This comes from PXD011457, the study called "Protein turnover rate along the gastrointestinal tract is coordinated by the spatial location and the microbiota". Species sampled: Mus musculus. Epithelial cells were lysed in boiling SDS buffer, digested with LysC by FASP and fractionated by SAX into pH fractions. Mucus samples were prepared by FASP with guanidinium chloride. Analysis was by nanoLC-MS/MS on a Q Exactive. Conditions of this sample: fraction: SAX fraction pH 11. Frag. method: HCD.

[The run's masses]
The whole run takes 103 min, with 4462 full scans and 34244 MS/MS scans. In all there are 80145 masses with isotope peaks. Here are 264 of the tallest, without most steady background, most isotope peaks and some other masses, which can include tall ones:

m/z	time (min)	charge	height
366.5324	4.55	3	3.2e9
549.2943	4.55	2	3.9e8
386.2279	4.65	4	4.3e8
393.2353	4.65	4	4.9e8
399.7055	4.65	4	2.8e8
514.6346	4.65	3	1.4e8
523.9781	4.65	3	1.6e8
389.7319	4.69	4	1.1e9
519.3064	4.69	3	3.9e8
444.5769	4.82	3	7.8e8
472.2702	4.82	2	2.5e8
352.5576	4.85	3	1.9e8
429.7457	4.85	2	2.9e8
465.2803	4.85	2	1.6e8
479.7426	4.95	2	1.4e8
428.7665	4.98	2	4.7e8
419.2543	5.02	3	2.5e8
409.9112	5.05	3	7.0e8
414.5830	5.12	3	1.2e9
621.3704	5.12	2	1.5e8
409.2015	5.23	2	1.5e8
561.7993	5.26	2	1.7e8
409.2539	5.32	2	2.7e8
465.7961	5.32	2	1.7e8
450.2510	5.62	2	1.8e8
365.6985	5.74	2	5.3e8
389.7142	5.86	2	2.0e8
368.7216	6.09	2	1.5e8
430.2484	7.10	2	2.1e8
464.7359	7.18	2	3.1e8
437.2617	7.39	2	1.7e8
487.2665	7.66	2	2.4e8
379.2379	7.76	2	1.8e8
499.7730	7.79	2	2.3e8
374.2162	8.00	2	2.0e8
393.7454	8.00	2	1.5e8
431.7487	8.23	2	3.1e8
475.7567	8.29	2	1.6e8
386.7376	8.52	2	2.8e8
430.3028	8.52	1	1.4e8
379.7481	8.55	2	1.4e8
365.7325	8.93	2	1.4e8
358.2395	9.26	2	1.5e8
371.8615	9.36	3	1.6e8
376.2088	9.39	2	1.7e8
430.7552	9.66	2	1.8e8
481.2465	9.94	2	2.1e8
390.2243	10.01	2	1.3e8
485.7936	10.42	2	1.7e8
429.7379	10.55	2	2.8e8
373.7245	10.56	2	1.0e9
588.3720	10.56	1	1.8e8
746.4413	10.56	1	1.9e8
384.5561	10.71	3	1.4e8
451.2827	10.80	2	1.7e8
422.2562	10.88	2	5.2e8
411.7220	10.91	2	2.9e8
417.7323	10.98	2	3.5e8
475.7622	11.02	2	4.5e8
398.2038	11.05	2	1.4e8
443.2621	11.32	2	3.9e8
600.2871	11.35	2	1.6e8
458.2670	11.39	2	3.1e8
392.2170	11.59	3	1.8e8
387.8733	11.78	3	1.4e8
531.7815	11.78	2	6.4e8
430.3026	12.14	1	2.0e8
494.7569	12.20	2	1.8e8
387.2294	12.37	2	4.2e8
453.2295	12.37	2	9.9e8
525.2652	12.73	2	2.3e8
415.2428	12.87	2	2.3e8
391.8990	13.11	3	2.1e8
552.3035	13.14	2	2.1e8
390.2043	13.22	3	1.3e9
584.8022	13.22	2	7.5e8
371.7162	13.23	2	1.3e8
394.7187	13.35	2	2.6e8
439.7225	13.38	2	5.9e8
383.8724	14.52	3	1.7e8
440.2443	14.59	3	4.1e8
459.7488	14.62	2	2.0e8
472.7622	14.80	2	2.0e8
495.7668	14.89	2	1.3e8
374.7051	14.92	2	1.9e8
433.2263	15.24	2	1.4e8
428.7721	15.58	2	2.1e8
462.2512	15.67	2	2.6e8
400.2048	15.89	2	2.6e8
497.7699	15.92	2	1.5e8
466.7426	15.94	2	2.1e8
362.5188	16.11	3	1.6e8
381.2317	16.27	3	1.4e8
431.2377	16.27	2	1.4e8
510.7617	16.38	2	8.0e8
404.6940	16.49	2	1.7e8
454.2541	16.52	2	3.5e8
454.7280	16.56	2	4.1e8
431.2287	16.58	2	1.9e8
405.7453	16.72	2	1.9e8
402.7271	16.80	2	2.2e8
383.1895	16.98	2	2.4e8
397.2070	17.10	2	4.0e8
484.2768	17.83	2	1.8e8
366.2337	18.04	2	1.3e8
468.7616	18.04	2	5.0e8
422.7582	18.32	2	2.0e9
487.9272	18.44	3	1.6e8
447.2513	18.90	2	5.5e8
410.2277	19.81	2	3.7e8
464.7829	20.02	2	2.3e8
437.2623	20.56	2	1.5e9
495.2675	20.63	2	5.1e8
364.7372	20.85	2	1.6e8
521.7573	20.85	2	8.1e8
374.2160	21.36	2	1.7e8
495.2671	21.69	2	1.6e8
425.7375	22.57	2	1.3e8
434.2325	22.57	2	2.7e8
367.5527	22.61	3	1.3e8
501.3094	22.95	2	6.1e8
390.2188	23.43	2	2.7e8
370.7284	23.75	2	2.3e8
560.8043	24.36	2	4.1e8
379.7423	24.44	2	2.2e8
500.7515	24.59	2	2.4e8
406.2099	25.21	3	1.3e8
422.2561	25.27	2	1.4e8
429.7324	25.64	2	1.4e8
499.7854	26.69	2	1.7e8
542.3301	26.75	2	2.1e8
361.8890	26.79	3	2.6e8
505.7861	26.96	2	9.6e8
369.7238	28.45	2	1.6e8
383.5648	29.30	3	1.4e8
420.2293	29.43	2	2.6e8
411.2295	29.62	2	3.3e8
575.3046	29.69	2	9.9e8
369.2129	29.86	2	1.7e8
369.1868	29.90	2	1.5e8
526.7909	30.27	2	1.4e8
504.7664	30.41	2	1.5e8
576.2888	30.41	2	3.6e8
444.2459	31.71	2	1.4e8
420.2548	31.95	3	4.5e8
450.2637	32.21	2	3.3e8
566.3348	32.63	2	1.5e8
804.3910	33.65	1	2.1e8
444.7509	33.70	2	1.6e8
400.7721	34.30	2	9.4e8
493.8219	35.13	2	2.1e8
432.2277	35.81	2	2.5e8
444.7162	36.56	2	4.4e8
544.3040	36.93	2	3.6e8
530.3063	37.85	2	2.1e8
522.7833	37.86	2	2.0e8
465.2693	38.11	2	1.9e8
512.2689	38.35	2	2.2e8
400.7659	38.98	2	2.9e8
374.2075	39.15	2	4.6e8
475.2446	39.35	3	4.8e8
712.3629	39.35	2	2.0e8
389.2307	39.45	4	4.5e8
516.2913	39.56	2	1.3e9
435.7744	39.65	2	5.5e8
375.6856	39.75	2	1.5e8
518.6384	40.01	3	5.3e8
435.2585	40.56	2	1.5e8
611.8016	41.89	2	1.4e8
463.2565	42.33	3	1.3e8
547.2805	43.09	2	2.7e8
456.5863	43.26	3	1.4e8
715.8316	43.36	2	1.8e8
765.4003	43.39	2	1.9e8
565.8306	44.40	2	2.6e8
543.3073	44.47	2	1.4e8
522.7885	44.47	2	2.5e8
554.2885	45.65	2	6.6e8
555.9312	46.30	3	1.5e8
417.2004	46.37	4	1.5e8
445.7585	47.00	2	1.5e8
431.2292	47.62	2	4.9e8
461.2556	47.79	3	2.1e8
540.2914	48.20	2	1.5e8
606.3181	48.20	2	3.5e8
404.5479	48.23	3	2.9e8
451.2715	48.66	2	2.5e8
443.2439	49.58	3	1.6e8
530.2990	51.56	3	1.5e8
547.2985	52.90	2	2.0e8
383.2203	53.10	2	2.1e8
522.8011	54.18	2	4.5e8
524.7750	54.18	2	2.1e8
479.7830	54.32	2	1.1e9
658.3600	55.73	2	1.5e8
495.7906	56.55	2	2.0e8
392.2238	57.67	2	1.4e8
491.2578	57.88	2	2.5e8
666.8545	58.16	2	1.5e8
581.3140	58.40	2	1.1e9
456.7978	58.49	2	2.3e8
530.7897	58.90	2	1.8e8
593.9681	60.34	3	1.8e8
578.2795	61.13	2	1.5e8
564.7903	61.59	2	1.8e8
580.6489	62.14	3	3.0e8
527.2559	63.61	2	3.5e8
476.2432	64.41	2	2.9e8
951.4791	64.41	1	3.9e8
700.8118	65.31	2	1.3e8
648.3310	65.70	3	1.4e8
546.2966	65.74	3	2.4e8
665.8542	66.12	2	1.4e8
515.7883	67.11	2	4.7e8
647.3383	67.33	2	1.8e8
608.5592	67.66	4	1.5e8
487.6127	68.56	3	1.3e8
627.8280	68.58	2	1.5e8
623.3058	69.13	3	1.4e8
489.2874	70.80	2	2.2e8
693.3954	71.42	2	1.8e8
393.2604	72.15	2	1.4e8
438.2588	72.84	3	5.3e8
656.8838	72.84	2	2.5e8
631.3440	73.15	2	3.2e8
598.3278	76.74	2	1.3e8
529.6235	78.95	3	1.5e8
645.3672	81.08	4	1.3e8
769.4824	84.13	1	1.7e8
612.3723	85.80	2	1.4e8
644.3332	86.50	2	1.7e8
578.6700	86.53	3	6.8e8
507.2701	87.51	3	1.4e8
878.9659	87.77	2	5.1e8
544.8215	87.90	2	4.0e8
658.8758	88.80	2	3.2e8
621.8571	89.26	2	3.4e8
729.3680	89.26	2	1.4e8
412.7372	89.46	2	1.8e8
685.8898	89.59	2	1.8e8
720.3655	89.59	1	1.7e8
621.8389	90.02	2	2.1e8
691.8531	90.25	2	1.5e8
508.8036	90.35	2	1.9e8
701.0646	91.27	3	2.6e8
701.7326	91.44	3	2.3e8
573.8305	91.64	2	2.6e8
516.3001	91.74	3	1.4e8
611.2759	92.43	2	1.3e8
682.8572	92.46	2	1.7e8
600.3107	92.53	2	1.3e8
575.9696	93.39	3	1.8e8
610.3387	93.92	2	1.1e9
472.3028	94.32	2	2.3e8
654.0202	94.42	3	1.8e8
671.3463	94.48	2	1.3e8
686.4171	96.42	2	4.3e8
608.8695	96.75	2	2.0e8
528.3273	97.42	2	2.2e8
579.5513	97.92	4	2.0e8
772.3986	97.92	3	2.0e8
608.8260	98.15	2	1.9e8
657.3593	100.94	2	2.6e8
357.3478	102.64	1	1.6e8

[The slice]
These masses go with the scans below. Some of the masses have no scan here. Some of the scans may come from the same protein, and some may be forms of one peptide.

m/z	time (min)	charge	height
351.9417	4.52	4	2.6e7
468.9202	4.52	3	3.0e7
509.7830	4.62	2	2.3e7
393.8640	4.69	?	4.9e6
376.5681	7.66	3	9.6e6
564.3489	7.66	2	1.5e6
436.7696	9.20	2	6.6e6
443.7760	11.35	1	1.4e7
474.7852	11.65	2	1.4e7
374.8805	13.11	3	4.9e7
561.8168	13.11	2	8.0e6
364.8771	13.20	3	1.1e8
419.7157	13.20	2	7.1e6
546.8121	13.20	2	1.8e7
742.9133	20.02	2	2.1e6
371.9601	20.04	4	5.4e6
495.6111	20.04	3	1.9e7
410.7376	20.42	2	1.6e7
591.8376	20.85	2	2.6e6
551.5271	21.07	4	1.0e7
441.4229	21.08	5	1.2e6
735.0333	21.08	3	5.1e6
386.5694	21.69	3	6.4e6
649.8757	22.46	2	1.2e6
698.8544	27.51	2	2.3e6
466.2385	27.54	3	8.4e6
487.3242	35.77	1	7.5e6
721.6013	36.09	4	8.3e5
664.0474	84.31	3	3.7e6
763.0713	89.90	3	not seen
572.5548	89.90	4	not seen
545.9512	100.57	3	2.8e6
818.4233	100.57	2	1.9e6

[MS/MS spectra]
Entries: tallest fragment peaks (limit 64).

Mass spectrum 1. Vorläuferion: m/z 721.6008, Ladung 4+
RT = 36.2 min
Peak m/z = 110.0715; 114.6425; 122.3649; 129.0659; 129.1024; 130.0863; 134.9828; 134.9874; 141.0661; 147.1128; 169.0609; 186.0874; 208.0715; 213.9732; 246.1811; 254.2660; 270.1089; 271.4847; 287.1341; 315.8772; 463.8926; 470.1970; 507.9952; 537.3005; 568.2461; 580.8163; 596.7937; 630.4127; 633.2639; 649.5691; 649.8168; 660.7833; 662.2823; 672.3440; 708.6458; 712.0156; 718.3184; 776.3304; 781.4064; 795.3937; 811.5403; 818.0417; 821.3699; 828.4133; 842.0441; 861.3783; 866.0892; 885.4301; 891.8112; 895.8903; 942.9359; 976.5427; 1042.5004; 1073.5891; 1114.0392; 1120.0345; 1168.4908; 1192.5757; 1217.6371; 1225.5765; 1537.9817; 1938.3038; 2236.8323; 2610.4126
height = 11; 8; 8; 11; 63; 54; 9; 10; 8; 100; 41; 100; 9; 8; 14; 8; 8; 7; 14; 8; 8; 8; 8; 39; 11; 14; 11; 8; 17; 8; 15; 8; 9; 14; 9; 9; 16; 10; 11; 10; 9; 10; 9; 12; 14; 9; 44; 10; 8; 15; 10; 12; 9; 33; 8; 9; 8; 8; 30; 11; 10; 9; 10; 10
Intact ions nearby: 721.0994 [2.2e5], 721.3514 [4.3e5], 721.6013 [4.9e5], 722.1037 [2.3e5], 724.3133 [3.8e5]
Candidate: GQTPNHNQRDGDSGSLGSPSASRESLVK with an M+2 precursor, fairly high
Source protein: Sphingomyelin phosphodiesterase 3 (Smpd3, Q9JJY3)
Labelled peaks: 110.0715 -> immonium H; 129.1024 -> y_1-H2O; 130.0863 -> y_1-NH3; 147.1128 -> y_1; 169.0609 -> b_2-NH3; 186.0874 -> b_2; 246.1811 -> y_2; 270.1089 -> b_3-NH3; 287.1341 -> b_3; 537.3005 -> y_10(2+); 580.8163 -> y_11(2+); 649.5691 -> y_25(4+); 649.8168 -> y_25(4+) isotope; 660.7833 -> b_12(2+); 776.3304 -> b_15(2+); 781.4064 -> y_16(2+); 795.3937 -> y_23(3+); 861.3783 -> b_17(2+); 895.8903 -> b_18-H2O(2+); 976.5427 -> y_9; 1073.5891 -> y_10; 1192.5757 -> y_23(2+); 1217.6371 -> y_12

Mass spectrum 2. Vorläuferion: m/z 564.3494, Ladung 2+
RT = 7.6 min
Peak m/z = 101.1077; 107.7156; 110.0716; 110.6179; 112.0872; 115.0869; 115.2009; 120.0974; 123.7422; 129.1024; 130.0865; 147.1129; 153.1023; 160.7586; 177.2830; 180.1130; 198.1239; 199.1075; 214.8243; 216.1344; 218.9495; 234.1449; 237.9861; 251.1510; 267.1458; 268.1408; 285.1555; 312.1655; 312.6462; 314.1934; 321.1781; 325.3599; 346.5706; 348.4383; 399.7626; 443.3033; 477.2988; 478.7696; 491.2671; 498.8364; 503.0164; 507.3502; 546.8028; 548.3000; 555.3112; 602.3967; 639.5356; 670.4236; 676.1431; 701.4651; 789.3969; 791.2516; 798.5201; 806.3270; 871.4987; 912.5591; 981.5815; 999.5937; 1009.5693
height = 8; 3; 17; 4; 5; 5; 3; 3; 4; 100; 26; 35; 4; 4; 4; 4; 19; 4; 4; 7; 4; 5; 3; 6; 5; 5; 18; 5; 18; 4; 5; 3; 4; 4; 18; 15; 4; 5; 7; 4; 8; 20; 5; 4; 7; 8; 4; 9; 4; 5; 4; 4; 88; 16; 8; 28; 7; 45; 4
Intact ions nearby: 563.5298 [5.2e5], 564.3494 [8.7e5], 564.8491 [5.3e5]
Candidate: KSNPVVRTVK, high
Source protein: NADH-cytochrome b5 reductase 3 (Cyb5r3, Q9DCN2)
Labelled peaks: 101.1077 -> a_1; 112.0872 -> immonium R-NH3; 129.1024 -> y_1-H2O; 130.0865 -> y_1-NH3; 147.1129 -> y_1; 198.1239 -> b_2-H2O; 199.1075 -> b_2-NH3; 216.1344 -> b_2; 312.1655 -> b_3-H2O; 399.7626 -> y_7(2+); 602.3967 -> y_5; 701.4651 -> y_6; 798.5201 -> y_7; 912.5591 -> y_8; 981.5815 -> b_9; 999.5937 -> y_9

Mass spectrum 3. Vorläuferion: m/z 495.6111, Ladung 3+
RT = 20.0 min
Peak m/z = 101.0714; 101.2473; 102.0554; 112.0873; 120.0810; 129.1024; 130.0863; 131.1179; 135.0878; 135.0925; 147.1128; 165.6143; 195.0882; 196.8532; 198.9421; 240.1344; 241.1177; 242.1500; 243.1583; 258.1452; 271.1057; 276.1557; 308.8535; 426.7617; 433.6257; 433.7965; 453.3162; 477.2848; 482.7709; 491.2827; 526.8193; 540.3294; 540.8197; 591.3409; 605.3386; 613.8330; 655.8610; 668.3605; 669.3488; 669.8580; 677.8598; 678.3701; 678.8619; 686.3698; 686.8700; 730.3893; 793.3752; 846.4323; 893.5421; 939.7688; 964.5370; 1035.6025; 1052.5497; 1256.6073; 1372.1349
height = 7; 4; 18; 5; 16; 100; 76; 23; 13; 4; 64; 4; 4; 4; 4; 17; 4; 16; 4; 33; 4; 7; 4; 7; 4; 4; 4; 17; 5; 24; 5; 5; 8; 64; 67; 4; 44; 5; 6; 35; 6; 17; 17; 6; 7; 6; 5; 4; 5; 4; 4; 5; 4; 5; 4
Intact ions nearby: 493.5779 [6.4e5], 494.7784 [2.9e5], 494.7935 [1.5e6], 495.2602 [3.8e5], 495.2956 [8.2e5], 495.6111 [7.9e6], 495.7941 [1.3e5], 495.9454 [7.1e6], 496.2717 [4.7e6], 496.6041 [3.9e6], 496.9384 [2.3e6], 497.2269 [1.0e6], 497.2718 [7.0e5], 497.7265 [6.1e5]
Candidate: LQQRLGREVEEK, high
Source protein: Lon protease homolog, mitochondrial (Lonp1, Q8CGK3)
Labelled peaks: 101.0714 -> immonium Q; 102.0554 -> immonium E; 112.0873 -> immonium R-NH3; 129.1024 -> y_1-H2O; 130.0863 -> y_1-NH3; 147.1128 -> y_1; 242.1500 -> b_2; 258.1452 -> y_2-H2O; 276.1557 -> y_2; 426.7617 -> b_7(2+); 482.7709 -> b_8-NH3(2+); 491.2827 -> b_8(2+); 540.8197 -> b_9(2+); 605.3386 -> b_10(2+); 613.8330 -> y_10-NH3(2+); 669.8580 -> b_11(2+); 677.8598 -> y_11-NH3(2+); 686.3698 -> y_11(2+); 686.8700 -> y_11(2+) isotope; 846.4323 -> y_7; 964.5370 -> b_8-NH3

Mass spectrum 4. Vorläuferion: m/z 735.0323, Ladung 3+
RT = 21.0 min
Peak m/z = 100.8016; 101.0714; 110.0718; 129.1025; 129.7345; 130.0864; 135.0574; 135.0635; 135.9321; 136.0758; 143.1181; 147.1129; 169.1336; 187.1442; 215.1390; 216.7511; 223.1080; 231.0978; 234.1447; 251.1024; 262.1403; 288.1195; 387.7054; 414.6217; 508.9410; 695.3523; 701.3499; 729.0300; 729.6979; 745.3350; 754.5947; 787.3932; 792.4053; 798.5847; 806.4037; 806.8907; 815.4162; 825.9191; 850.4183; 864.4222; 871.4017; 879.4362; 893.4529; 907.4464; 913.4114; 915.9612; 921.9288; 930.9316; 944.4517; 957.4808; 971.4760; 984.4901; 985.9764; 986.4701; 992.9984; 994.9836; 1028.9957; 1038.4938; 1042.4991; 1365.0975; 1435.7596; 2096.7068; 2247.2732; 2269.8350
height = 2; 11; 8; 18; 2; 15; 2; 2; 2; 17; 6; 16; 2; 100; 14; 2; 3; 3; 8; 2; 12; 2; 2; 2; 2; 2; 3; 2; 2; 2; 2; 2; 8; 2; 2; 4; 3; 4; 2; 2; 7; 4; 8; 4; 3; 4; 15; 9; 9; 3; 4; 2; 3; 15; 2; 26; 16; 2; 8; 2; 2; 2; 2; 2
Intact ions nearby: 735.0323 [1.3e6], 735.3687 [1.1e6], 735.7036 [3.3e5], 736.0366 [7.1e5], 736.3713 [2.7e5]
Candidate: TLTEETRQHQARAQYQDK, fairly high
Source protein: ATPase family AAA domain-containing protein 3A (Atad3a, Q925I1)
Labelled peaks: 101.0714 -> immonium Q; 110.0718 -> immonium H; 129.1025 -> y_1-H2O; 130.0864 -> y_1-NH3; 136.0758 -> immonium Y; 147.1129 -> y_1; 187.1442 -> a_2; 215.1390 -> b_2; 231.0978 -> internal TE; 262.1403 -> y_2; 701.3499 -> y_17(3+); 729.0300 -> precursor-H2O(3+); 806.4037 -> y_13-H2O(2+); 806.8907 -> y_13-NH3(2+); 815.4162 -> y_13(2+); 825.9191 -> b_14(2+); 907.4464 -> b_15(2+); 944.4517 -> y_15(2+); 971.4760 -> b_16(2+); 985.9764 -> y_16-H2O(2+); 986.4701 -> y_16-NH3(2+); 994.9836 -> y_16(2+); 1028.9957 -> b_17(2+)

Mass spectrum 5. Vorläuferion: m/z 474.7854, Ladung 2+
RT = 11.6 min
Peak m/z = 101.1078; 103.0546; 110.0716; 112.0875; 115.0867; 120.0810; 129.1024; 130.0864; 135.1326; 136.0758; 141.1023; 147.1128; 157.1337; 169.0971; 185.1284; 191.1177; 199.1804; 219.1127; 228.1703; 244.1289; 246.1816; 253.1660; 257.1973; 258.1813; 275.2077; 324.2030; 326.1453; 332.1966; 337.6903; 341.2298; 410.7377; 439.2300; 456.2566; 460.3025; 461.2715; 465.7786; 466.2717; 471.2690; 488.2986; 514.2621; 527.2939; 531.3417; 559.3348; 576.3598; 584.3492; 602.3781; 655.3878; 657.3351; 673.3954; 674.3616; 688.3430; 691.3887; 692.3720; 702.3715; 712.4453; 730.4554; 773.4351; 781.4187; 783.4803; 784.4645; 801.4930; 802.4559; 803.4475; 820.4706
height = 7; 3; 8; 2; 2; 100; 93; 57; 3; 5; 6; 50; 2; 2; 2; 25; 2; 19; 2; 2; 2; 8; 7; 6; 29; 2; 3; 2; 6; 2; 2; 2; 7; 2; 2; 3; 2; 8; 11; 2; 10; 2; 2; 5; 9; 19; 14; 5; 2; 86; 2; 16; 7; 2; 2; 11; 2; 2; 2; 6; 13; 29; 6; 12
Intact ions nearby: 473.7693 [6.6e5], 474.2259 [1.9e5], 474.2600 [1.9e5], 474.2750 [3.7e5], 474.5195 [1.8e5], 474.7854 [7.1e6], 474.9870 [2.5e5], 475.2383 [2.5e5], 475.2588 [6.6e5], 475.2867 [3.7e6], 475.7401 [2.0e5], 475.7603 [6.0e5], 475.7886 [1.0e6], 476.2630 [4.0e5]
Candidate: FAIRADKK, high
Source protein: NADH-cytochrome b5 reductase 3 (Cyb5r3, Q9DCN2)
Labelled peaks: 101.1078 -> immonium K; 112.0875 -> immonium R-NH3; 120.0810 -> immonium F; 129.1024 -> y_1-H2O; 130.0864 -> y_1-NH3; 147.1128 -> y_1; 157.1337 -> internal AI-CO; 185.1284 -> internal AI; 191.1177 -> a_2; 219.1127 -> b_2; 244.1289 -> internal DK; 257.1973 -> y_2-H2O; 258.1813 -> y_2-NH3; 275.2077 -> y_2; 332.1966 -> b_3; 341.2298 -> internal AIR; 456.2566 -> internal IRAD; 460.3025 -> a_4; 461.2715 -> y_4; 465.7786 -> precursor-H2O(2+); 466.2717 -> precursor-NH3(2+); 471.2690 -> b_4-NH3; 488.2986 -> b_4; 531.3417 -> a_5; 559.3348 -> b_5; 657.3351 -> b_6-NH3; 674.3616 -> b_6; 712.4453 -> y_6-H2O; 730.4554 -> y_6; 783.4803 -> y_7-H2O; 784.4645 -> y_7-NH3; 801.4930 -> y_7; 802.4559 -> b_7

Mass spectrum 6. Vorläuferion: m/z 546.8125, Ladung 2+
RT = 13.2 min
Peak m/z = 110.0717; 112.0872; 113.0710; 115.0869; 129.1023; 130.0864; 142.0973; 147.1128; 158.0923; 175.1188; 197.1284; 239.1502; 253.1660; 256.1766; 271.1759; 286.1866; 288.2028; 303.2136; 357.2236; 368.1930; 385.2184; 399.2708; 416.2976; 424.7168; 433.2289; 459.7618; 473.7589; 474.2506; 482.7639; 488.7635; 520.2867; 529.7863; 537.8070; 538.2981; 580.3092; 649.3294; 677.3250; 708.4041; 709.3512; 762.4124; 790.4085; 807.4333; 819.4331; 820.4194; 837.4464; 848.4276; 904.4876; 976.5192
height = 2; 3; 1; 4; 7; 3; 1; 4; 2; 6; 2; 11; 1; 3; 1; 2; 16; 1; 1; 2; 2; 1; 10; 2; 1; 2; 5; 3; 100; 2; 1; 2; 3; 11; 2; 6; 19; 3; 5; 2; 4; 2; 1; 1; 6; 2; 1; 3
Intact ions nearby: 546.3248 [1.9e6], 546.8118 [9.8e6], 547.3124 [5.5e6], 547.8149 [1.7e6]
Candidate: VREYELRK, high
Source protein: Large ribosomal subunit protein uL5 (Rpl11, Q9CXW4)
Labelled peaks: 112.0872 -> immonium R-NH3; 129.1023 -> y_1-H2O; 130.0864 -> y_1-NH3; 147.1128 -> y_1; 239.1502 -> b_2-NH3; 256.1766 -> b_2; 286.1866 -> y_2-NH3; 303.2136 -> y_2; 357.2236 -> a_3; 368.1930 -> b_3-NH3; 385.2184 -> b_3; 399.2708 -> y_3-NH3; 416.2976 -> y_3; 473.7589 -> b_7(2+); 488.7635 -> y_7-NH3(2+); 537.8070 -> precursor-H2O(2+); 538.2981 -> precursor-NH3(2+); 649.3294 -> a_5; 677.3250 -> b_5; 708.4041 -> y_5; 762.4124 -> a_6; 790.4085 -> b_6; 819.4331 -> y_6-H2O; 820.4194 -> y_6-NH3; 837.4464 -> y_6; 976.5192 -> y_7-NH3

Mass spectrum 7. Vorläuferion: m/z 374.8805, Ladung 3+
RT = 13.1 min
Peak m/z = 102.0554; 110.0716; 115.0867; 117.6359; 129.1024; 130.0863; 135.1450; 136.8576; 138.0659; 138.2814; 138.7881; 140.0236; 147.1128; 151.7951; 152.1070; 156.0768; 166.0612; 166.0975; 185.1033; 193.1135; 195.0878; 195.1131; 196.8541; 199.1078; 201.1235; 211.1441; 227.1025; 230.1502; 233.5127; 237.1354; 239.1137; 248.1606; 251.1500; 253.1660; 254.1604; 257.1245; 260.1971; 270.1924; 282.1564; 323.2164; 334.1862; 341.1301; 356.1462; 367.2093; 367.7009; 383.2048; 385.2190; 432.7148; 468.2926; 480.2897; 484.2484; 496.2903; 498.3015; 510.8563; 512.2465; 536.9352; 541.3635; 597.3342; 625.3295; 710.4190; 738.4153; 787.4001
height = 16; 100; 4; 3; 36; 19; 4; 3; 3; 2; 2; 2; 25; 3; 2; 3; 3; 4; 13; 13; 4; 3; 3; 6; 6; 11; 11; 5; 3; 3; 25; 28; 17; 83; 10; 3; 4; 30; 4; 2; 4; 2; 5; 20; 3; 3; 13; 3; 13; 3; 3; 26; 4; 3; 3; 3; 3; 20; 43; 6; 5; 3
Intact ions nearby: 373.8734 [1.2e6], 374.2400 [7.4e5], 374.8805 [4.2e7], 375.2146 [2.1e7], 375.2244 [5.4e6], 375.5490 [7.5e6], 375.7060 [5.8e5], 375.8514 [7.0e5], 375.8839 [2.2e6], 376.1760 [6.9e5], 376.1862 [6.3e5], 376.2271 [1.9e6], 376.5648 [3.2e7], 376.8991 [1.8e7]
Candidate: IRPEELHTK, high
Source protein: Beta-1,3-galactosyltransferase 5 (B3galt5, Q9JI67)
Labelled peaks: 102.0554 -> immonium E; 110.0716 -> immonium H; 129.1024 -> y_1-H2O; 130.0863 -> y_1-NH3; 147.1128 -> y_1; 193.1135 -> y_3(2+); 199.1078 -> internal PE-CO; 227.1025 -> internal PE; 230.1502 -> y_2-H2O; 239.1137 -> internal HT; 248.1606 -> y_2; 251.1500 -> internal LH; 253.1660 -> b_2-NH3; 254.1604 -> internal RP; 270.1924 -> b_2; 356.1462 -> internal PEE; 367.2093 -> y_3-H2O; 383.2048 -> internal RPE; 385.2190 -> y_3; 468.2926 -> a_4; 480.2897 -> y_4-H2O; 496.2903 -> b_4; 498.3015 -> y_4; 512.2465 -> internal RPEE; 597.3342 -> a_5; 625.3295 -> b_5; 710.4190 -> a_6; 738.4153 -> b_6

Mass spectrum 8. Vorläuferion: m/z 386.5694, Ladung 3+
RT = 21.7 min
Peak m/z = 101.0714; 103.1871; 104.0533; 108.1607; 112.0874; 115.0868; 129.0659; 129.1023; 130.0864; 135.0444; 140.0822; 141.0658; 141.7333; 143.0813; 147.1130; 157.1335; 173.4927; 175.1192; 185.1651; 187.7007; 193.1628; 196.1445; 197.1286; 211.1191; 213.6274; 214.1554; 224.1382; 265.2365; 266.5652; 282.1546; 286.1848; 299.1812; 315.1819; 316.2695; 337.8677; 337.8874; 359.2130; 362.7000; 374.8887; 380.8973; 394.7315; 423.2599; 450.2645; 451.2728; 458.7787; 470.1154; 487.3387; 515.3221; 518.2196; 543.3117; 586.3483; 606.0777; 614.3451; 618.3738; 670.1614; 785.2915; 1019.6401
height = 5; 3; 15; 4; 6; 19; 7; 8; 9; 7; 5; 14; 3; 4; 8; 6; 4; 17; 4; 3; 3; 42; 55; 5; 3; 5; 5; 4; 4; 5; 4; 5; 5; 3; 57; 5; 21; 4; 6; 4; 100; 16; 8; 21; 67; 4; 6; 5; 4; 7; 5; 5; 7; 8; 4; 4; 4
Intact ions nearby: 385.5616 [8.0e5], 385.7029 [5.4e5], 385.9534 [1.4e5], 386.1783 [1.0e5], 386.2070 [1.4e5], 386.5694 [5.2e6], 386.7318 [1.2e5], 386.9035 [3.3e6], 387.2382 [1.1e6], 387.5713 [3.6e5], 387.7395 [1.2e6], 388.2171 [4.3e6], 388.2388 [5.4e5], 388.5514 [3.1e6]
Candidate: QLAARMAIRK, high
Source protein: Beta-1,3-galactosyltransferase 5 (B3galt5, Q9JI67)
Labelled peaks: 101.0714 -> a_1; 104.0533 -> immonium M; 112.0874 -> immonium R-NH3; 129.1023 -> y_1-H2O; 130.0864 -> y_1-NH3; 147.1130 -> y_1; 214.1554 -> a_2; 224.1382 -> b_2-H2O; 286.1848 -> y_2-NH3; 299.1812 -> internal AAR; 362.7000 -> b_7-H2O(2+); 380.8973 -> precursor-NH3(3+); 423.2599 -> y_7(2+); 450.2645 -> y_8-NH3(2+); 458.7787 -> y_8(2+); 487.3387 -> y_4; 515.3221 -> y_9(2+); 618.3738 -> y_5

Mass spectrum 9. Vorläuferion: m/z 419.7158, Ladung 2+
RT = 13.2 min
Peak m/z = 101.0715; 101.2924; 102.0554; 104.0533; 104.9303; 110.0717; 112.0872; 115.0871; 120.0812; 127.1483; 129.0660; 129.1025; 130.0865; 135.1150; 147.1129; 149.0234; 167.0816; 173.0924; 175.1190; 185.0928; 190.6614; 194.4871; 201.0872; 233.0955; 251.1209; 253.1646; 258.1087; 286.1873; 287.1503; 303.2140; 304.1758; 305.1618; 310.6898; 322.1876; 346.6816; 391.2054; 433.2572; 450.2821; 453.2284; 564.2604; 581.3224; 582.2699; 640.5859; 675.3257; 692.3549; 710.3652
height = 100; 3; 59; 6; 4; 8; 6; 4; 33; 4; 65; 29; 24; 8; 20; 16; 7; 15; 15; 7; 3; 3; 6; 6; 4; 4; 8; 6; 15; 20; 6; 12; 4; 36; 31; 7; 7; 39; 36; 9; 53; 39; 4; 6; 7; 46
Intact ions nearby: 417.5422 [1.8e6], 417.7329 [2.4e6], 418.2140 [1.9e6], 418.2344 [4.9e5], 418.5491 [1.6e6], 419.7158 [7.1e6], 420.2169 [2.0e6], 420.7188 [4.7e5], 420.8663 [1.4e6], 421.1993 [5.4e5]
Candidate: GAEMFRK, high
Source protein: Iron-sulfur cluster transfer protein NUBPL (Nubpl, Q9CWD8)
Labelled peaks: 101.0715 -> a_2; 102.0554 -> immonium E; 104.0533 -> immonium M; 112.0872 -> immonium R-NH3; 120.0812 -> immonium F; 129.0660 -> b_2; 129.1025 -> y_1-H2O; 130.0865 -> y_1-NH3; 147.1129 -> y_1; 173.0924 -> internal AE-CO; 201.0872 -> internal AE; 258.1087 -> b_3; 286.1873 -> y_2-NH3; 303.2140 -> y_2; 304.1758 -> internal FR; 346.6816 -> y_5-H2O(2+); 391.2054 -> y_6(2+); 433.2572 -> y_3-NH3; 450.2821 -> y_3; 564.2604 -> internal EMFR; 581.3224 -> y_4; 692.3549 -> y_5-H2O; 710.3652 -> y_5

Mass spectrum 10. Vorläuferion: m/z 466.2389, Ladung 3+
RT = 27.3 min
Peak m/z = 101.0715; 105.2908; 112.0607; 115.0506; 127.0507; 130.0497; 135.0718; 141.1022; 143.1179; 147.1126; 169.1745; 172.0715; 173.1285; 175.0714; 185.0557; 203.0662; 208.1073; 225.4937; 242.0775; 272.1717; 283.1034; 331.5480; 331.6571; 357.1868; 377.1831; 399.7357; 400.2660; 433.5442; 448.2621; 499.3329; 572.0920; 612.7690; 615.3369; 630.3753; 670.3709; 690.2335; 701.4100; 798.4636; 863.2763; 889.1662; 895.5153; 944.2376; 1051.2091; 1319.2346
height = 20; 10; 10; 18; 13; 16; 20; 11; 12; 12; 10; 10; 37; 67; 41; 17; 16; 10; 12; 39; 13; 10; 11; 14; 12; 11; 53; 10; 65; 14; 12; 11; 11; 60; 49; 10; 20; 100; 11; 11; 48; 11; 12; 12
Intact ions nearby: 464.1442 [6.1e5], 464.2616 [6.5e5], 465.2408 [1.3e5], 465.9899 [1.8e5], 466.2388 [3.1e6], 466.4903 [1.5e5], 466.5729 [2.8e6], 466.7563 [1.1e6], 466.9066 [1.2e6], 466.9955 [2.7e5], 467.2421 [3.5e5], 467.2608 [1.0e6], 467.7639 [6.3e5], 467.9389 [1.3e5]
Candidate: DSGNQPPAMVPRK, high
Source protein: Glutathione S-transferase kappa 1 (Gstk1, Q9DCM2)
Labelled peaks: 101.0715 -> immonium Q; 147.1126 -> y_1; 172.0715 -> internal GN; 175.0714 -> a_2; 185.0557 -> b_2-H2O; 203.0662 -> b_2; 242.0775 -> b_3-H2O; 399.7357 -> y_7(2+); 400.2660 -> y_3; 448.2621 -> y_8(2+); 499.3329 -> y_4; 630.3753 -> y_5; 701.4100 -> y_6; 798.4636 -> y_7; 895.5153 -> y_8

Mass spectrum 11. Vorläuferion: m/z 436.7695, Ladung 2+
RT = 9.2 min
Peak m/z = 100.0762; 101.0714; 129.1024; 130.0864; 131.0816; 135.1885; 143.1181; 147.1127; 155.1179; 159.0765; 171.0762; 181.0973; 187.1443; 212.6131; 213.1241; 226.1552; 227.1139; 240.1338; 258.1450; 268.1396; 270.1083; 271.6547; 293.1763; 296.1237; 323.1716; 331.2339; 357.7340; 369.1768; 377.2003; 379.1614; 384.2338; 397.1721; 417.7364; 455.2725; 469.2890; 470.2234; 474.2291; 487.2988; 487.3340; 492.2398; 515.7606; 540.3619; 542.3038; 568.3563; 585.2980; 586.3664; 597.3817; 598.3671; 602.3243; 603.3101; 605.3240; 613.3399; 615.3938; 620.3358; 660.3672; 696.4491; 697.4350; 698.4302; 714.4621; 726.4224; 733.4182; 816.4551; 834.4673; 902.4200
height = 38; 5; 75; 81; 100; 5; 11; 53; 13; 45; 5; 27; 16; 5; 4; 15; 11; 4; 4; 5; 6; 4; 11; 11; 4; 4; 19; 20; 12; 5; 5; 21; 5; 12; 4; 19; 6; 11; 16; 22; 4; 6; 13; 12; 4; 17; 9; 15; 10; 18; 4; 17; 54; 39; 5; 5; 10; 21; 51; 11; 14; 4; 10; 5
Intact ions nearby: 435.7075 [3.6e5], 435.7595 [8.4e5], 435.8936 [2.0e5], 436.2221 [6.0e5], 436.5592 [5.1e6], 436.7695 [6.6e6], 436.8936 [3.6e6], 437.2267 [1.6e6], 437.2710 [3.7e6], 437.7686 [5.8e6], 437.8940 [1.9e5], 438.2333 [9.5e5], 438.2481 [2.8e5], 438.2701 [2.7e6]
Candidate: VQASRALK, very low
Source protein: GI:13385330 (1700010I14Rik, Q7TPG0), if the peptide is right
Labelled peaks: 101.0714 -> immonium Q; 129.1024 -> y_1-H2O; 130.0864 -> y_1-NH3; 147.1127 -> y_1; 271.6547 -> b_5(2+); 331.2339 -> y_3; 369.1768 -> b_4-NH3; 487.3340 -> y_4; 542.3038 -> b_5; 613.3399 -> b_6; 698.4302 -> a_7; 726.4224 -> b_7

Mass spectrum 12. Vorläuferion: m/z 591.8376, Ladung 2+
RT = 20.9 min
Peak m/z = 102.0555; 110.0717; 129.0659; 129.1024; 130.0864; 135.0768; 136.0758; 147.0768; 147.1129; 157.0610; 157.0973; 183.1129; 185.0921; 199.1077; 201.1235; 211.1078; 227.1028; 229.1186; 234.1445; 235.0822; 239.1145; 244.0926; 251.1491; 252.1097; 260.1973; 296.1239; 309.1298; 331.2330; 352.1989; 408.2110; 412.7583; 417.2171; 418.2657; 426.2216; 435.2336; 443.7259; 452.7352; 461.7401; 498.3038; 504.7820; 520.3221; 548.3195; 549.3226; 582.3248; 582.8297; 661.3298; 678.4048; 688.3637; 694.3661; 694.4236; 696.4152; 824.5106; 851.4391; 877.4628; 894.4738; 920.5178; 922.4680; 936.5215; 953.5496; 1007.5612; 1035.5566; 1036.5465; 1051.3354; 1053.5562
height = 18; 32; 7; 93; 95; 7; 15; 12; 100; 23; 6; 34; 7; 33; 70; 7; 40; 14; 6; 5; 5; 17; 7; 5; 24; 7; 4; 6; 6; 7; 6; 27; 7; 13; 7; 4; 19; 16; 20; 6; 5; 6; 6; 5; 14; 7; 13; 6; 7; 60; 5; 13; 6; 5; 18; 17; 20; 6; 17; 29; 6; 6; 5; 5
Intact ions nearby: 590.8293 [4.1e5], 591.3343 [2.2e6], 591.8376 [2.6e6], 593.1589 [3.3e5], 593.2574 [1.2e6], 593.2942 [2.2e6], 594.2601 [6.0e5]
Candidate: EVEHRLSALK with an M+1 precursor, high
Source protein: Immunoglobulin-binding protein 1 (Igbp1, Q61249)
Labelled peaks: 102.0555 -> a_1; 110.0717 -> immonium H; 129.1024 -> y_1-H2O; 130.0864 -> y_1-NH3; 147.1129 -> y_1; 201.1235 -> a_2; 211.1078 -> b_2-H2O; 229.1186 -> b_2; 260.1973 -> y_2; 331.2330 -> y_3; 412.7583 -> y_7(2+); 417.2171 -> b_7-H2O(2+); 418.2657 -> y_4; 426.2216 -> b_7(2+); 452.7352 -> b_8-H2O(2+); 461.7401 -> b_8(2+); 582.3248 -> precursor-H2O(2+); 582.8297 -> precursor-H2O(2+) isotope; 824.5106 -> y_7; 851.4391 -> b_7; 894.4738 -> a_8; 922.4680 -> b_8; 936.5215 -> y_8-NH3; 953.5496 -> y_8; 1007.5612 -> a_9; 1035.5566 -> b_9

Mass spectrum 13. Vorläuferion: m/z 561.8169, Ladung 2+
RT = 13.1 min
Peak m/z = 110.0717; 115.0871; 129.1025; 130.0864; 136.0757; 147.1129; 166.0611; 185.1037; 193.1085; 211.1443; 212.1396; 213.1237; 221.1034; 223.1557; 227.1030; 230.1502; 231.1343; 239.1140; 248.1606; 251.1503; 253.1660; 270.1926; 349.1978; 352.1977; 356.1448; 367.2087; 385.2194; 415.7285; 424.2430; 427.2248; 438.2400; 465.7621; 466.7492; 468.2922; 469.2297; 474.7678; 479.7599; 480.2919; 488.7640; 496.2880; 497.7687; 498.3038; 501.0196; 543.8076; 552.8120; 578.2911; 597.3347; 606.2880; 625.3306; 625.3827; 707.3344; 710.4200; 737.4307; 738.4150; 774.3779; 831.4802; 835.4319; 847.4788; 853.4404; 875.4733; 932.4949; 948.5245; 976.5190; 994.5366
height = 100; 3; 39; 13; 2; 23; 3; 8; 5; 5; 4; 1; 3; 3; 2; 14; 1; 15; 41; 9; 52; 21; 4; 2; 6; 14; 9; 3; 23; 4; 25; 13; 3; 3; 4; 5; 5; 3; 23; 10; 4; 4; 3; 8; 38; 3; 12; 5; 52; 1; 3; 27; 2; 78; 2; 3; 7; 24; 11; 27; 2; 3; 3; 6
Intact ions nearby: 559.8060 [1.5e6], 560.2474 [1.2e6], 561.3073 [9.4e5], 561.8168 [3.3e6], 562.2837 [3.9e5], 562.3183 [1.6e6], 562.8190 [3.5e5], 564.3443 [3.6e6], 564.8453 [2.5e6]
Same neutral mass as scan 7, in a different charge state and at about the same time. Shared peaks include scan 7's b_2, b_4, b_5, b_6, y_1, y_2, y_3 and y_4.
Candidate: IRPEELHTK, high
Source protein: Beta-1,3-galactosyltransferase 5 (B3galt5, Q9JI67)
Labelled peaks: 110.0717 -> immonium H; 129.1025 -> y_1-H2O; 130.0864 -> y_1-NH3; 147.1129 -> y_1; 221.1034 -> internal HT-H2O; 223.1557 -> internal LH-CO; 227.1030 -> internal PE; 230.1502 -> y_2-H2O; 231.1343 -> y_2-NH3; 239.1140 -> internal HT; 248.1606 -> y_2; 251.1503 -> internal LH; 253.1660 -> b_2-NH3; 270.1926 -> b_2; 352.1977 -> internal LHT; 356.1448 -> internal PEE; 367.2087 -> y_3-H2O; 385.2194 -> y_3; 427.2248 -> y_7(2+); 438.2400 -> b_7(2+); 468.2922 -> a_4; 469.2297 -> internal PEEL; 479.7599 -> b_8-H2O(2+); 480.2919 -> y_4-H2O; 488.7640 -> b_8(2+); 496.2880 -> b_4; 498.3038 -> y_4; 552.8120 -> precursor-H2O(2+); 597.3347 -> a_5; 606.2880 -> internal PEELH; 625.3306 -> b_5; 707.3344 -> internal PEELHT; 710.4200 -> a_6; 738.4150 -> b_6; 835.4319 -> y_7-H2O; 847.4788 -> a_7; 853.4404 -> y_7; 875.4733 -> b_7; 948.5245 -> a_8; 976.5190 -> b_8

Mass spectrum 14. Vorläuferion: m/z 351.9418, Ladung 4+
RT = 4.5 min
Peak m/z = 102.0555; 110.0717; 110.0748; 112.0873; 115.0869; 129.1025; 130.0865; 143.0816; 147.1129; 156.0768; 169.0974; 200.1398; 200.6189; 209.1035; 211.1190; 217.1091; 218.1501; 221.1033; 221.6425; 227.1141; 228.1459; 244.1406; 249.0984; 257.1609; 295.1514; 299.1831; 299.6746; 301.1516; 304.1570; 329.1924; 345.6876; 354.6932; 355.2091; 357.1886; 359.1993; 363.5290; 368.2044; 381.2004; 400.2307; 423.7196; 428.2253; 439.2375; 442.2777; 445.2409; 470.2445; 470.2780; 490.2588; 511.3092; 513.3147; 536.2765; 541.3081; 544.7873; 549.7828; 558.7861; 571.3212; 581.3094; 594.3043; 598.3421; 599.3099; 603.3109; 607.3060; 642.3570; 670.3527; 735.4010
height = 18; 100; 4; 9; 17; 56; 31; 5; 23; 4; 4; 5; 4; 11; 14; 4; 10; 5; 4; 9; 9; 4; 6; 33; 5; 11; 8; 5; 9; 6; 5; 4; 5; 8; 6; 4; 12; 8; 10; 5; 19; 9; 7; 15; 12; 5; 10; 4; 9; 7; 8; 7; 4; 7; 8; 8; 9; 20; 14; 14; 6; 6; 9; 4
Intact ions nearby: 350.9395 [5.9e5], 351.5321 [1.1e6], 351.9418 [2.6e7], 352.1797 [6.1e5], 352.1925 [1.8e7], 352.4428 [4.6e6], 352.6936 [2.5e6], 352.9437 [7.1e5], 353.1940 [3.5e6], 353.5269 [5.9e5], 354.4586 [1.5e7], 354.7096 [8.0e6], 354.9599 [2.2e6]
Candidate: AARELEHSRHAK, high
Source protein: ATPase family AAA domain-containing protein 3A (Atad3a, Q925I1)
Labelled peaks: 102.0555 -> immonium E; 110.0717 -> immonium H; 112.0873 -> immonium R-NH3; 115.0869 -> a_2; 129.1025 -> y_1-H2O; 130.0865 -> y_1-NH3; 143.0816 -> b_2; 147.1129 -> y_1; 200.1398 -> y_2-H2O; 209.1035 -> internal HA; 218.1501 -> y_2; 228.1459 -> internal AR; 244.1406 -> internal SR; 299.1831 -> b_3; 299.6746 -> y_5(2+); 355.2091 -> y_3; 357.1886 -> internal ARE; 359.1993 -> y_6-H2O(2+); 368.2044 -> y_6(2+); 381.2004 -> internal HSR; 400.2307 -> a_4; 423.7196 -> y_7-H2O(2+); 428.2253 -> b_4; 445.2409 -> y_11(3+); 511.3092 -> y_4; 513.3147 -> a_5; 541.3081 -> b_5; 544.7873 -> y_9-H2O(2+); 581.3094 -> y_5-NH3; 594.3043 -> b_10(2+); 598.3421 -> y_5; 642.3570 -> a_6; 670.3527 -> b_6; 735.4010 -> y_6

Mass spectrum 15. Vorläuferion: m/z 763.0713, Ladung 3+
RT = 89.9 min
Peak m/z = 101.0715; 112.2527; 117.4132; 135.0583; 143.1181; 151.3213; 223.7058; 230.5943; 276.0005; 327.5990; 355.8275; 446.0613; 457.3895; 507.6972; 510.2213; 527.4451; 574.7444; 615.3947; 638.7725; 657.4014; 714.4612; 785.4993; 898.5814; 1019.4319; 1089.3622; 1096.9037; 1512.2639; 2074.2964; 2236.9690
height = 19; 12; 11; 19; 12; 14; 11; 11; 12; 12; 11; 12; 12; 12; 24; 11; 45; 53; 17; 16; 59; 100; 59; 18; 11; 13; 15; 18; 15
Candidate: C(cam)NARWTTEEQLLAVQAIRK, fairly high
Source protein: REST corepressor 1 (Rcor1, Q8CFE3)
Labelled peaks: 101.0715 -> immonium Q; 510.2213 -> b_8(2+); 574.7444 -> b_9(2+); 615.3947 -> y_5; 638.7725 -> b_10(2+); 714.4612 -> y_6; 785.4993 -> y_7; 898.5814 -> y_8; 1019.4319 -> b_8

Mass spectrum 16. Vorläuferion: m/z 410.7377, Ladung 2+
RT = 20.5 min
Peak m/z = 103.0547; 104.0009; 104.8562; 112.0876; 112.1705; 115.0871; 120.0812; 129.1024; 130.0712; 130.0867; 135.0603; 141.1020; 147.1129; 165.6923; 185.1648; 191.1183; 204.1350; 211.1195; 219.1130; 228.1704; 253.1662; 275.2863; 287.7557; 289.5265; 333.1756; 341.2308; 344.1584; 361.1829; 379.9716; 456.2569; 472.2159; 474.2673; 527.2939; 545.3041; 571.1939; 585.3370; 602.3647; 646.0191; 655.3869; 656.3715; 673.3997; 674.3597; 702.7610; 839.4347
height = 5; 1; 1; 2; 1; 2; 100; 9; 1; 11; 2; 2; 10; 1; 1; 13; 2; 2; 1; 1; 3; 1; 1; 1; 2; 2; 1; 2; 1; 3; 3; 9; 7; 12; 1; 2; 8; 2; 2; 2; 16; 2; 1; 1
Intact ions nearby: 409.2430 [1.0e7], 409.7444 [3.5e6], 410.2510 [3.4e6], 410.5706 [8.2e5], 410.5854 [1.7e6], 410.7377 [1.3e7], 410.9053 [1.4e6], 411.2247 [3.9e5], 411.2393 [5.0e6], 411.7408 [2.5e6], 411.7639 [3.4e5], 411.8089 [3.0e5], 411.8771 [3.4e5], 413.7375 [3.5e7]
Compared with scan 5, this peptide measures about 128.10 Da lighter. The peaks in common include that scan's b_2, b_6 and y_1. Shifted by that mass: that scan's y_4 to 333.1756 (y_3 here), y_6 to 602.3647 (y_5 here), y_7 to 673.3997 (y_6 here).
Candidate: FAIRADK, fairly high
Source protein: NADH-cytochrome b5 reductase 3 (Cyb5r3, Q9DCN2)
Labelled peaks: 112.0876 -> immonium R-NH3; 120.0812 -> immonium F; 129.1024 -> y_1-H2O; 130.0867 -> y_1-NH3; 147.1129 -> y_1; 191.1183 -> a_2; 219.1130 -> b_2; 333.1756 -> y_3; 341.2308 -> internal AIR; 456.2569 -> internal IRAD; 585.3370 -> y_5-NH3; 602.3647 -> y_5; 655.3869 -> y_6-H2O; 656.3715 -> y_6-NH3; 673.3997 -> y_6; 674.3597 -> b_6

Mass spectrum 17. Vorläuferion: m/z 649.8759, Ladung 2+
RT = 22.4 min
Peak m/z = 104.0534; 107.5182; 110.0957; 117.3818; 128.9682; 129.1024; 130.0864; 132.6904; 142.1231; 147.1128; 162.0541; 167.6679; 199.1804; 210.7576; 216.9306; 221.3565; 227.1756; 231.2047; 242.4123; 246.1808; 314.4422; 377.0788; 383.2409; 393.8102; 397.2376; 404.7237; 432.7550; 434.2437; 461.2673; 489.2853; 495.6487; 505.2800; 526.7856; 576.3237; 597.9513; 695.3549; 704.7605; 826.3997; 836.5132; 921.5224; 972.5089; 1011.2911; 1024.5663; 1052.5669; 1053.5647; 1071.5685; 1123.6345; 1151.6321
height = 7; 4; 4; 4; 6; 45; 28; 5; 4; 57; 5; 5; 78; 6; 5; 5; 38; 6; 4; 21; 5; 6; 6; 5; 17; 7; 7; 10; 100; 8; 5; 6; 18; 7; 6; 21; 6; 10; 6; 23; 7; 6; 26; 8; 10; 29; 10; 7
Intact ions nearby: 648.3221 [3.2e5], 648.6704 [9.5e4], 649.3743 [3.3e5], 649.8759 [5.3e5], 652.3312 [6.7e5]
Candidate: IIVSRSHAGMVK with an M+1 precursor, high
Source protein: Golgi-resident adenosine 3',5'-bisphosphate 3'-phosphatase (Bpnt2, Q80V26)
Labelled peaks: 104.0534 -> immonium M; 129.1024 -> y_1-H2O; 130.0864 -> y_1-NH3; 147.1128 -> y_1; 199.1804 -> a_2; 227.1756 -> b_2; 246.1808 -> y_2; 397.2376 -> b_7(2+); 432.7550 -> b_8(2+); 434.2437 -> y_4; 461.2673 -> b_9(2+); 505.2800 -> y_5; 526.7856 -> b_10(2+); 576.3237 -> b_11(2+); 921.5224 -> b_9; 972.5089 -> y_9; 1024.5663 -> a_10; 1052.5669 -> b_10; 1053.5647 -> y_10-H2O; 1071.5685 -> y_10; 1123.6345 -> a_11; 1151.6321 -> b_11

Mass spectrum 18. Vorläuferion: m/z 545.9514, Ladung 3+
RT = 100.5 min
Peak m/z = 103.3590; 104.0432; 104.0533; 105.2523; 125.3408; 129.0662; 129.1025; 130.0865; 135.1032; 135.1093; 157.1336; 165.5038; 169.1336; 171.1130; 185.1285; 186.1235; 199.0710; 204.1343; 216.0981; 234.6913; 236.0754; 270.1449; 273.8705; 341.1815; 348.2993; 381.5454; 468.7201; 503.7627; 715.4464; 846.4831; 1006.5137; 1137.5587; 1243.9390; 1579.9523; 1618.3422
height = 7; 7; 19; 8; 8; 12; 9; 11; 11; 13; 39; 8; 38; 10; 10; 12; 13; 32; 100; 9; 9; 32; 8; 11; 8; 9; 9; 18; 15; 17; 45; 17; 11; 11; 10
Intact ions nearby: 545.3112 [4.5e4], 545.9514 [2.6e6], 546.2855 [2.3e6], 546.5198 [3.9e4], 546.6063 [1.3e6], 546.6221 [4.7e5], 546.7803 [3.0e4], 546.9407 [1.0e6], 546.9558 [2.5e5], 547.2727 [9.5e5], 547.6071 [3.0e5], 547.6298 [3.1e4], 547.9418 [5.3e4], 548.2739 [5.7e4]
Candidate: TNVALMC(cam)MLREIGK, fairly high
Source protein: U5 small nuclear ribonucleoprotein 200 kDa helicase (Snrnp200, Q6P4T2)
Labelled peaks: 104.0533 -> immonium M; 129.1025 -> y_1-H2O; 130.0865 -> y_1-NH3; 157.1336 -> internal AL-CO; 171.1130 -> internal VA; 185.1285 -> internal AL; 186.1235 -> y_2-H2O; 199.0710 -> b_2-NH3; 204.1343 -> y_2; 216.0981 -> b_2; 503.7627 -> y_8(2+); 715.4464 -> y_6; 846.4831 -> y_7; 1006.5137 -> y_8; 1137.5587 -> y_9

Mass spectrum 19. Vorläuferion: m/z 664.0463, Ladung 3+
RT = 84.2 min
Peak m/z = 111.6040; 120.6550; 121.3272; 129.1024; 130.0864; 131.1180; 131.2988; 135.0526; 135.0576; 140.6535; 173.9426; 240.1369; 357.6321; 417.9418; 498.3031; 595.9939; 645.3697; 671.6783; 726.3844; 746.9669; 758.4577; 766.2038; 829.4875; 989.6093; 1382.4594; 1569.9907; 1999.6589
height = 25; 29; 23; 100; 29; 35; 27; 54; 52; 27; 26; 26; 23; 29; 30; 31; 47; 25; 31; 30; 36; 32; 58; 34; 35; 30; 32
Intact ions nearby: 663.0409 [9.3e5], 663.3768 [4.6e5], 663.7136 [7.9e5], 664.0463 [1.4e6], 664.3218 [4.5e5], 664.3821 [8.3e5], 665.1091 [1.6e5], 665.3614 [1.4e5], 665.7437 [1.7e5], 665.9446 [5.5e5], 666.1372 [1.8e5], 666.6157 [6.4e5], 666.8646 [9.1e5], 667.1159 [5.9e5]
Candidate: RVLEFIAVSQLRGSTQGK with an M+1 precursor, low
Source protein: Lon protease homolog, mitochondrial (Lonp1, Q8CGK3), if the peptide is right
Labelled peaks: 129.1024 -> y_1-H2O; 130.0864 -> y_1-NH3; 498.3031 -> b_4; 645.3697 -> b_5; 758.4577 -> b_6; 829.4875 -> b_7

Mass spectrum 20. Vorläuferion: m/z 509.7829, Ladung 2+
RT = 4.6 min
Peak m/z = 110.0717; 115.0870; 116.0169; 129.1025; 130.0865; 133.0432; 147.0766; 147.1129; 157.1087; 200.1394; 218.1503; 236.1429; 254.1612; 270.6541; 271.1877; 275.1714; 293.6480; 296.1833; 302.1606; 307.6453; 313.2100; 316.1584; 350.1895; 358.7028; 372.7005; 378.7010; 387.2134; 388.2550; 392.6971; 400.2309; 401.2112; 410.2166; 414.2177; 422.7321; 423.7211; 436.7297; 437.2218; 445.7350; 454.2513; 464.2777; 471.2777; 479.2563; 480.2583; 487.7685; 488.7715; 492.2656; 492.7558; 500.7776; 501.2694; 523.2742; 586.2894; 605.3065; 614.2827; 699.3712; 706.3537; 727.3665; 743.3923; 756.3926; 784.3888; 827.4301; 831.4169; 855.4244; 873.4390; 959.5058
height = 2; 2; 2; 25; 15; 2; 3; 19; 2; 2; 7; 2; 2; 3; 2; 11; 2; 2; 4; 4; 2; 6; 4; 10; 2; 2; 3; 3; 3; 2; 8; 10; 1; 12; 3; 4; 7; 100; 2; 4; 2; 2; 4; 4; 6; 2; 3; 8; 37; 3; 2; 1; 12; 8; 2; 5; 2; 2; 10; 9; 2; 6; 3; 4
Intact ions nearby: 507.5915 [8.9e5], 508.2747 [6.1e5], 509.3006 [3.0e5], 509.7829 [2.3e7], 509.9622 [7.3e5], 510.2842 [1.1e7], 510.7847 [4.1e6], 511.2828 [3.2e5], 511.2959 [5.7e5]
Candidate: RRTGC(cam)IGAK, high
Source protein: Large ribosomal subunit protein uL5 (Rpl11, Q9CXW4)
Labelled peaks: 129.1025 -> y_1-H2O; 130.0865 -> y_1-NH3; 133.0432 -> immonium C(cam); 147.1129 -> y_1; 200.1394 -> y_2-H2O; 218.1503 -> y_2; 236.1429 -> b_4(2+); 275.1714 -> y_3; 296.1833 -> b_2-NH3; 307.6453 -> b_5-NH3(2+); 313.2100 -> b_2; 316.1584 -> b_5(2+); 372.7005 -> b_6(2+); 388.2550 -> y_4; 392.6971 -> b_7-NH3(2+); 401.2112 -> b_7(2+); 436.7297 -> b_8(2+); 454.2513 -> b_4-NH3; 471.2777 -> b_4; 500.7776 -> precursor-H2O(2+); 501.2694 -> precursor-NH3(2+); 605.3065 -> y_6; 614.2827 -> b_5-NH3; 706.3537 -> y_7; 727.3665 -> b_6-NH3; 784.3888 -> b_7-NH3; 855.4244 -> b_8-NH3

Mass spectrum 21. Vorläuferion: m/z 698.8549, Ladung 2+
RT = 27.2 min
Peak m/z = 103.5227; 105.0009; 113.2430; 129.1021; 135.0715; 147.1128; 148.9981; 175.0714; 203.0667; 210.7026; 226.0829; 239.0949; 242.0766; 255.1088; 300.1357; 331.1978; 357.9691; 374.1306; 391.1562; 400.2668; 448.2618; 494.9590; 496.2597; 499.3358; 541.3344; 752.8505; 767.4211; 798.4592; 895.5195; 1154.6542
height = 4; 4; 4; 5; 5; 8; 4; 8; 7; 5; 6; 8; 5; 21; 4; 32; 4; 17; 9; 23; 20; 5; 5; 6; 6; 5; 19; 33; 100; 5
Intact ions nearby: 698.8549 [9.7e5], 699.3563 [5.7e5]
Same neutral mass as scan 10, at another charge and at about the same time. Shared peaks include that scan's b_2, y_1, y_3, y_4, y_7, y_8 and y_8(2+).
Candidate: DSGNQPPAMVPRK, high
Source protein: Glutathione S-transferase kappa 1 (Gstk1, Q9DCM2)
Labelled peaks: 129.1021 -> y_1-H2O; 147.1128 -> y_1; 175.0714 -> a_2; 203.0667 -> b_2; 242.0766 -> b_3-H2O; 300.1357 -> internal PAM; 374.1306 -> b_4; 400.2668 -> y_3; 448.2618 -> y_8(2+); 496.2597 -> internal PPAMV; 499.3358 -> y_4; 798.4592 -> y_7; 895.5195 -> y_8

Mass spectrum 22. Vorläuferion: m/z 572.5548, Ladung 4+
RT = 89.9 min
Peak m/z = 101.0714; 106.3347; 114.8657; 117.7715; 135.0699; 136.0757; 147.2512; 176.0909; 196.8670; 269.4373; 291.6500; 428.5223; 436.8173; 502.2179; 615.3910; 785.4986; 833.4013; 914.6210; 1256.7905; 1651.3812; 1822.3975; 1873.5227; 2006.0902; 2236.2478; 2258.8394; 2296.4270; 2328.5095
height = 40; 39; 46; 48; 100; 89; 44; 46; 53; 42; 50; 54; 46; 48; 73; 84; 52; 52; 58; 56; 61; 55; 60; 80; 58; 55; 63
Candidate: C(cam)NARWTTEEQLLAVQAIRK, low
Source protein: REST corepressor 1 (Rcor1, Q8CFE3), if the peptide is right
Labelled peaks: 101.0714 -> immonium Q; 502.2179 -> b_4; 615.3910 -> y_5; 785.4986 -> y_7

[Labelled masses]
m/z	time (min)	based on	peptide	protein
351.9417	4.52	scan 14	AARELEHSRHAK	Atad3a
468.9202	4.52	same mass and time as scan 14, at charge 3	AARELEHSRHAK	Atad3a
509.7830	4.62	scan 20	RRTGC(cam)IGAK	Rpl11
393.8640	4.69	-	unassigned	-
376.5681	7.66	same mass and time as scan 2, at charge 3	KSNPVVRTVK	Cyb5r3
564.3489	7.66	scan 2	KSNPVVRTVK	Cyb5r3
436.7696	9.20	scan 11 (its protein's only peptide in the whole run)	VQASRALK (only a guess)	GI:13385330 (Q7TPG0), if the peptide is right (rests on one peptide)
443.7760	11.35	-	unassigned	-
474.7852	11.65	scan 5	FAIRADKK	Cyb5r3
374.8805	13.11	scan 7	IRPEELHTK	B3galt5
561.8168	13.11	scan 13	IRPEELHTK	B3galt5
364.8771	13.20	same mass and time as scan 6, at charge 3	VREYELRK	Rpl11
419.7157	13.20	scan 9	GAEMFRK	Nubpl
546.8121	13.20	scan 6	VREYELRK	Rpl11
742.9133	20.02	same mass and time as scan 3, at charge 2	LQQRLGREVEEK	Lonp1
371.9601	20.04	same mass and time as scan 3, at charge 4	LQQRLGREVEEK	Lonp1
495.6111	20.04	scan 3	LQQRLGREVEEK	Lonp1
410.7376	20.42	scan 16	FAIRADK	Cyb5r3
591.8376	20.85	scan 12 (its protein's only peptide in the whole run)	EVEHRLSALK with an M+1 precursor	Igbp1 (rests on one peptide)
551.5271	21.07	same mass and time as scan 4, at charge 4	TLTEETRQHQARAQYQDK	Atad3a
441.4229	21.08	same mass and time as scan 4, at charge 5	TLTEETRQHQARAQYQDK	Atad3a
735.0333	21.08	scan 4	TLTEETRQHQARAQYQDK	Atad3a
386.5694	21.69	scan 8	QLAARMAIRK	B3galt5
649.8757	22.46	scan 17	IIVSRSHAGMVK with an M+1 precursor	Bpnt2
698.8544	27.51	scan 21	DSGNQPPAMVPRK	Gstk1
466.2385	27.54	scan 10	DSGNQPPAMVPRK	Gstk1
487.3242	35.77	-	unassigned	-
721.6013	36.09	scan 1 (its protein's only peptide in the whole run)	GQTPNHNQRDGDSGSLGSPSASRESLVK with an M+2 precursor	Smpd3 (rests on one peptide)
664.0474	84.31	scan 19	RVLEFIAVSQLRGSTQGK with an M+1 precursor (uncertain)	Lonp1, if the peptide is right
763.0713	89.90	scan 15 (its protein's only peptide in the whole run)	C(cam)NARWTTEEQLLAVQAIRK	Rcor1 (rests on one peptide)
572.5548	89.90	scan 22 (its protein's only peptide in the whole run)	C(cam)NARWTTEEQLLAVQAIRK (uncertain)	Rcor1, if the peptide is right (rests on one peptide)
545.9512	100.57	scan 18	TNVALMC(cam)MLREIGK	Snrnp200
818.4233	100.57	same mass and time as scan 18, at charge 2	TNVALMC(cam)MLREIGK	Snrnp200

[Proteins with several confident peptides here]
- Scans 2, 5 and 16: 3 peptides of NADH-cytochrome b5 reductase 3 (Cyb5r3, Q9DCN2). These scans cover residues 157-173 of its 301 residues.
- Scans 4 and 14: 2 peptides of ATPase family AAA domain-containing protein 3A (Atad3a, Q925I1). These scans cover residues 60-71 and 117-134 of its 591 residues.
- Scans 6 and 20: 2 peptides of Large ribosomal subunit protein uL5 (Rpl11, Q9CXW4). These scans cover residues 89-96 and 146-154 of its 178 residues.
- Scans 7, 8 and 13: 2 peptides of Beta-1,3-galactosyltransferase 5 (B3galt5, Q9JI67). These scans cover residues 67-76 and 253-261 of its 308 residues.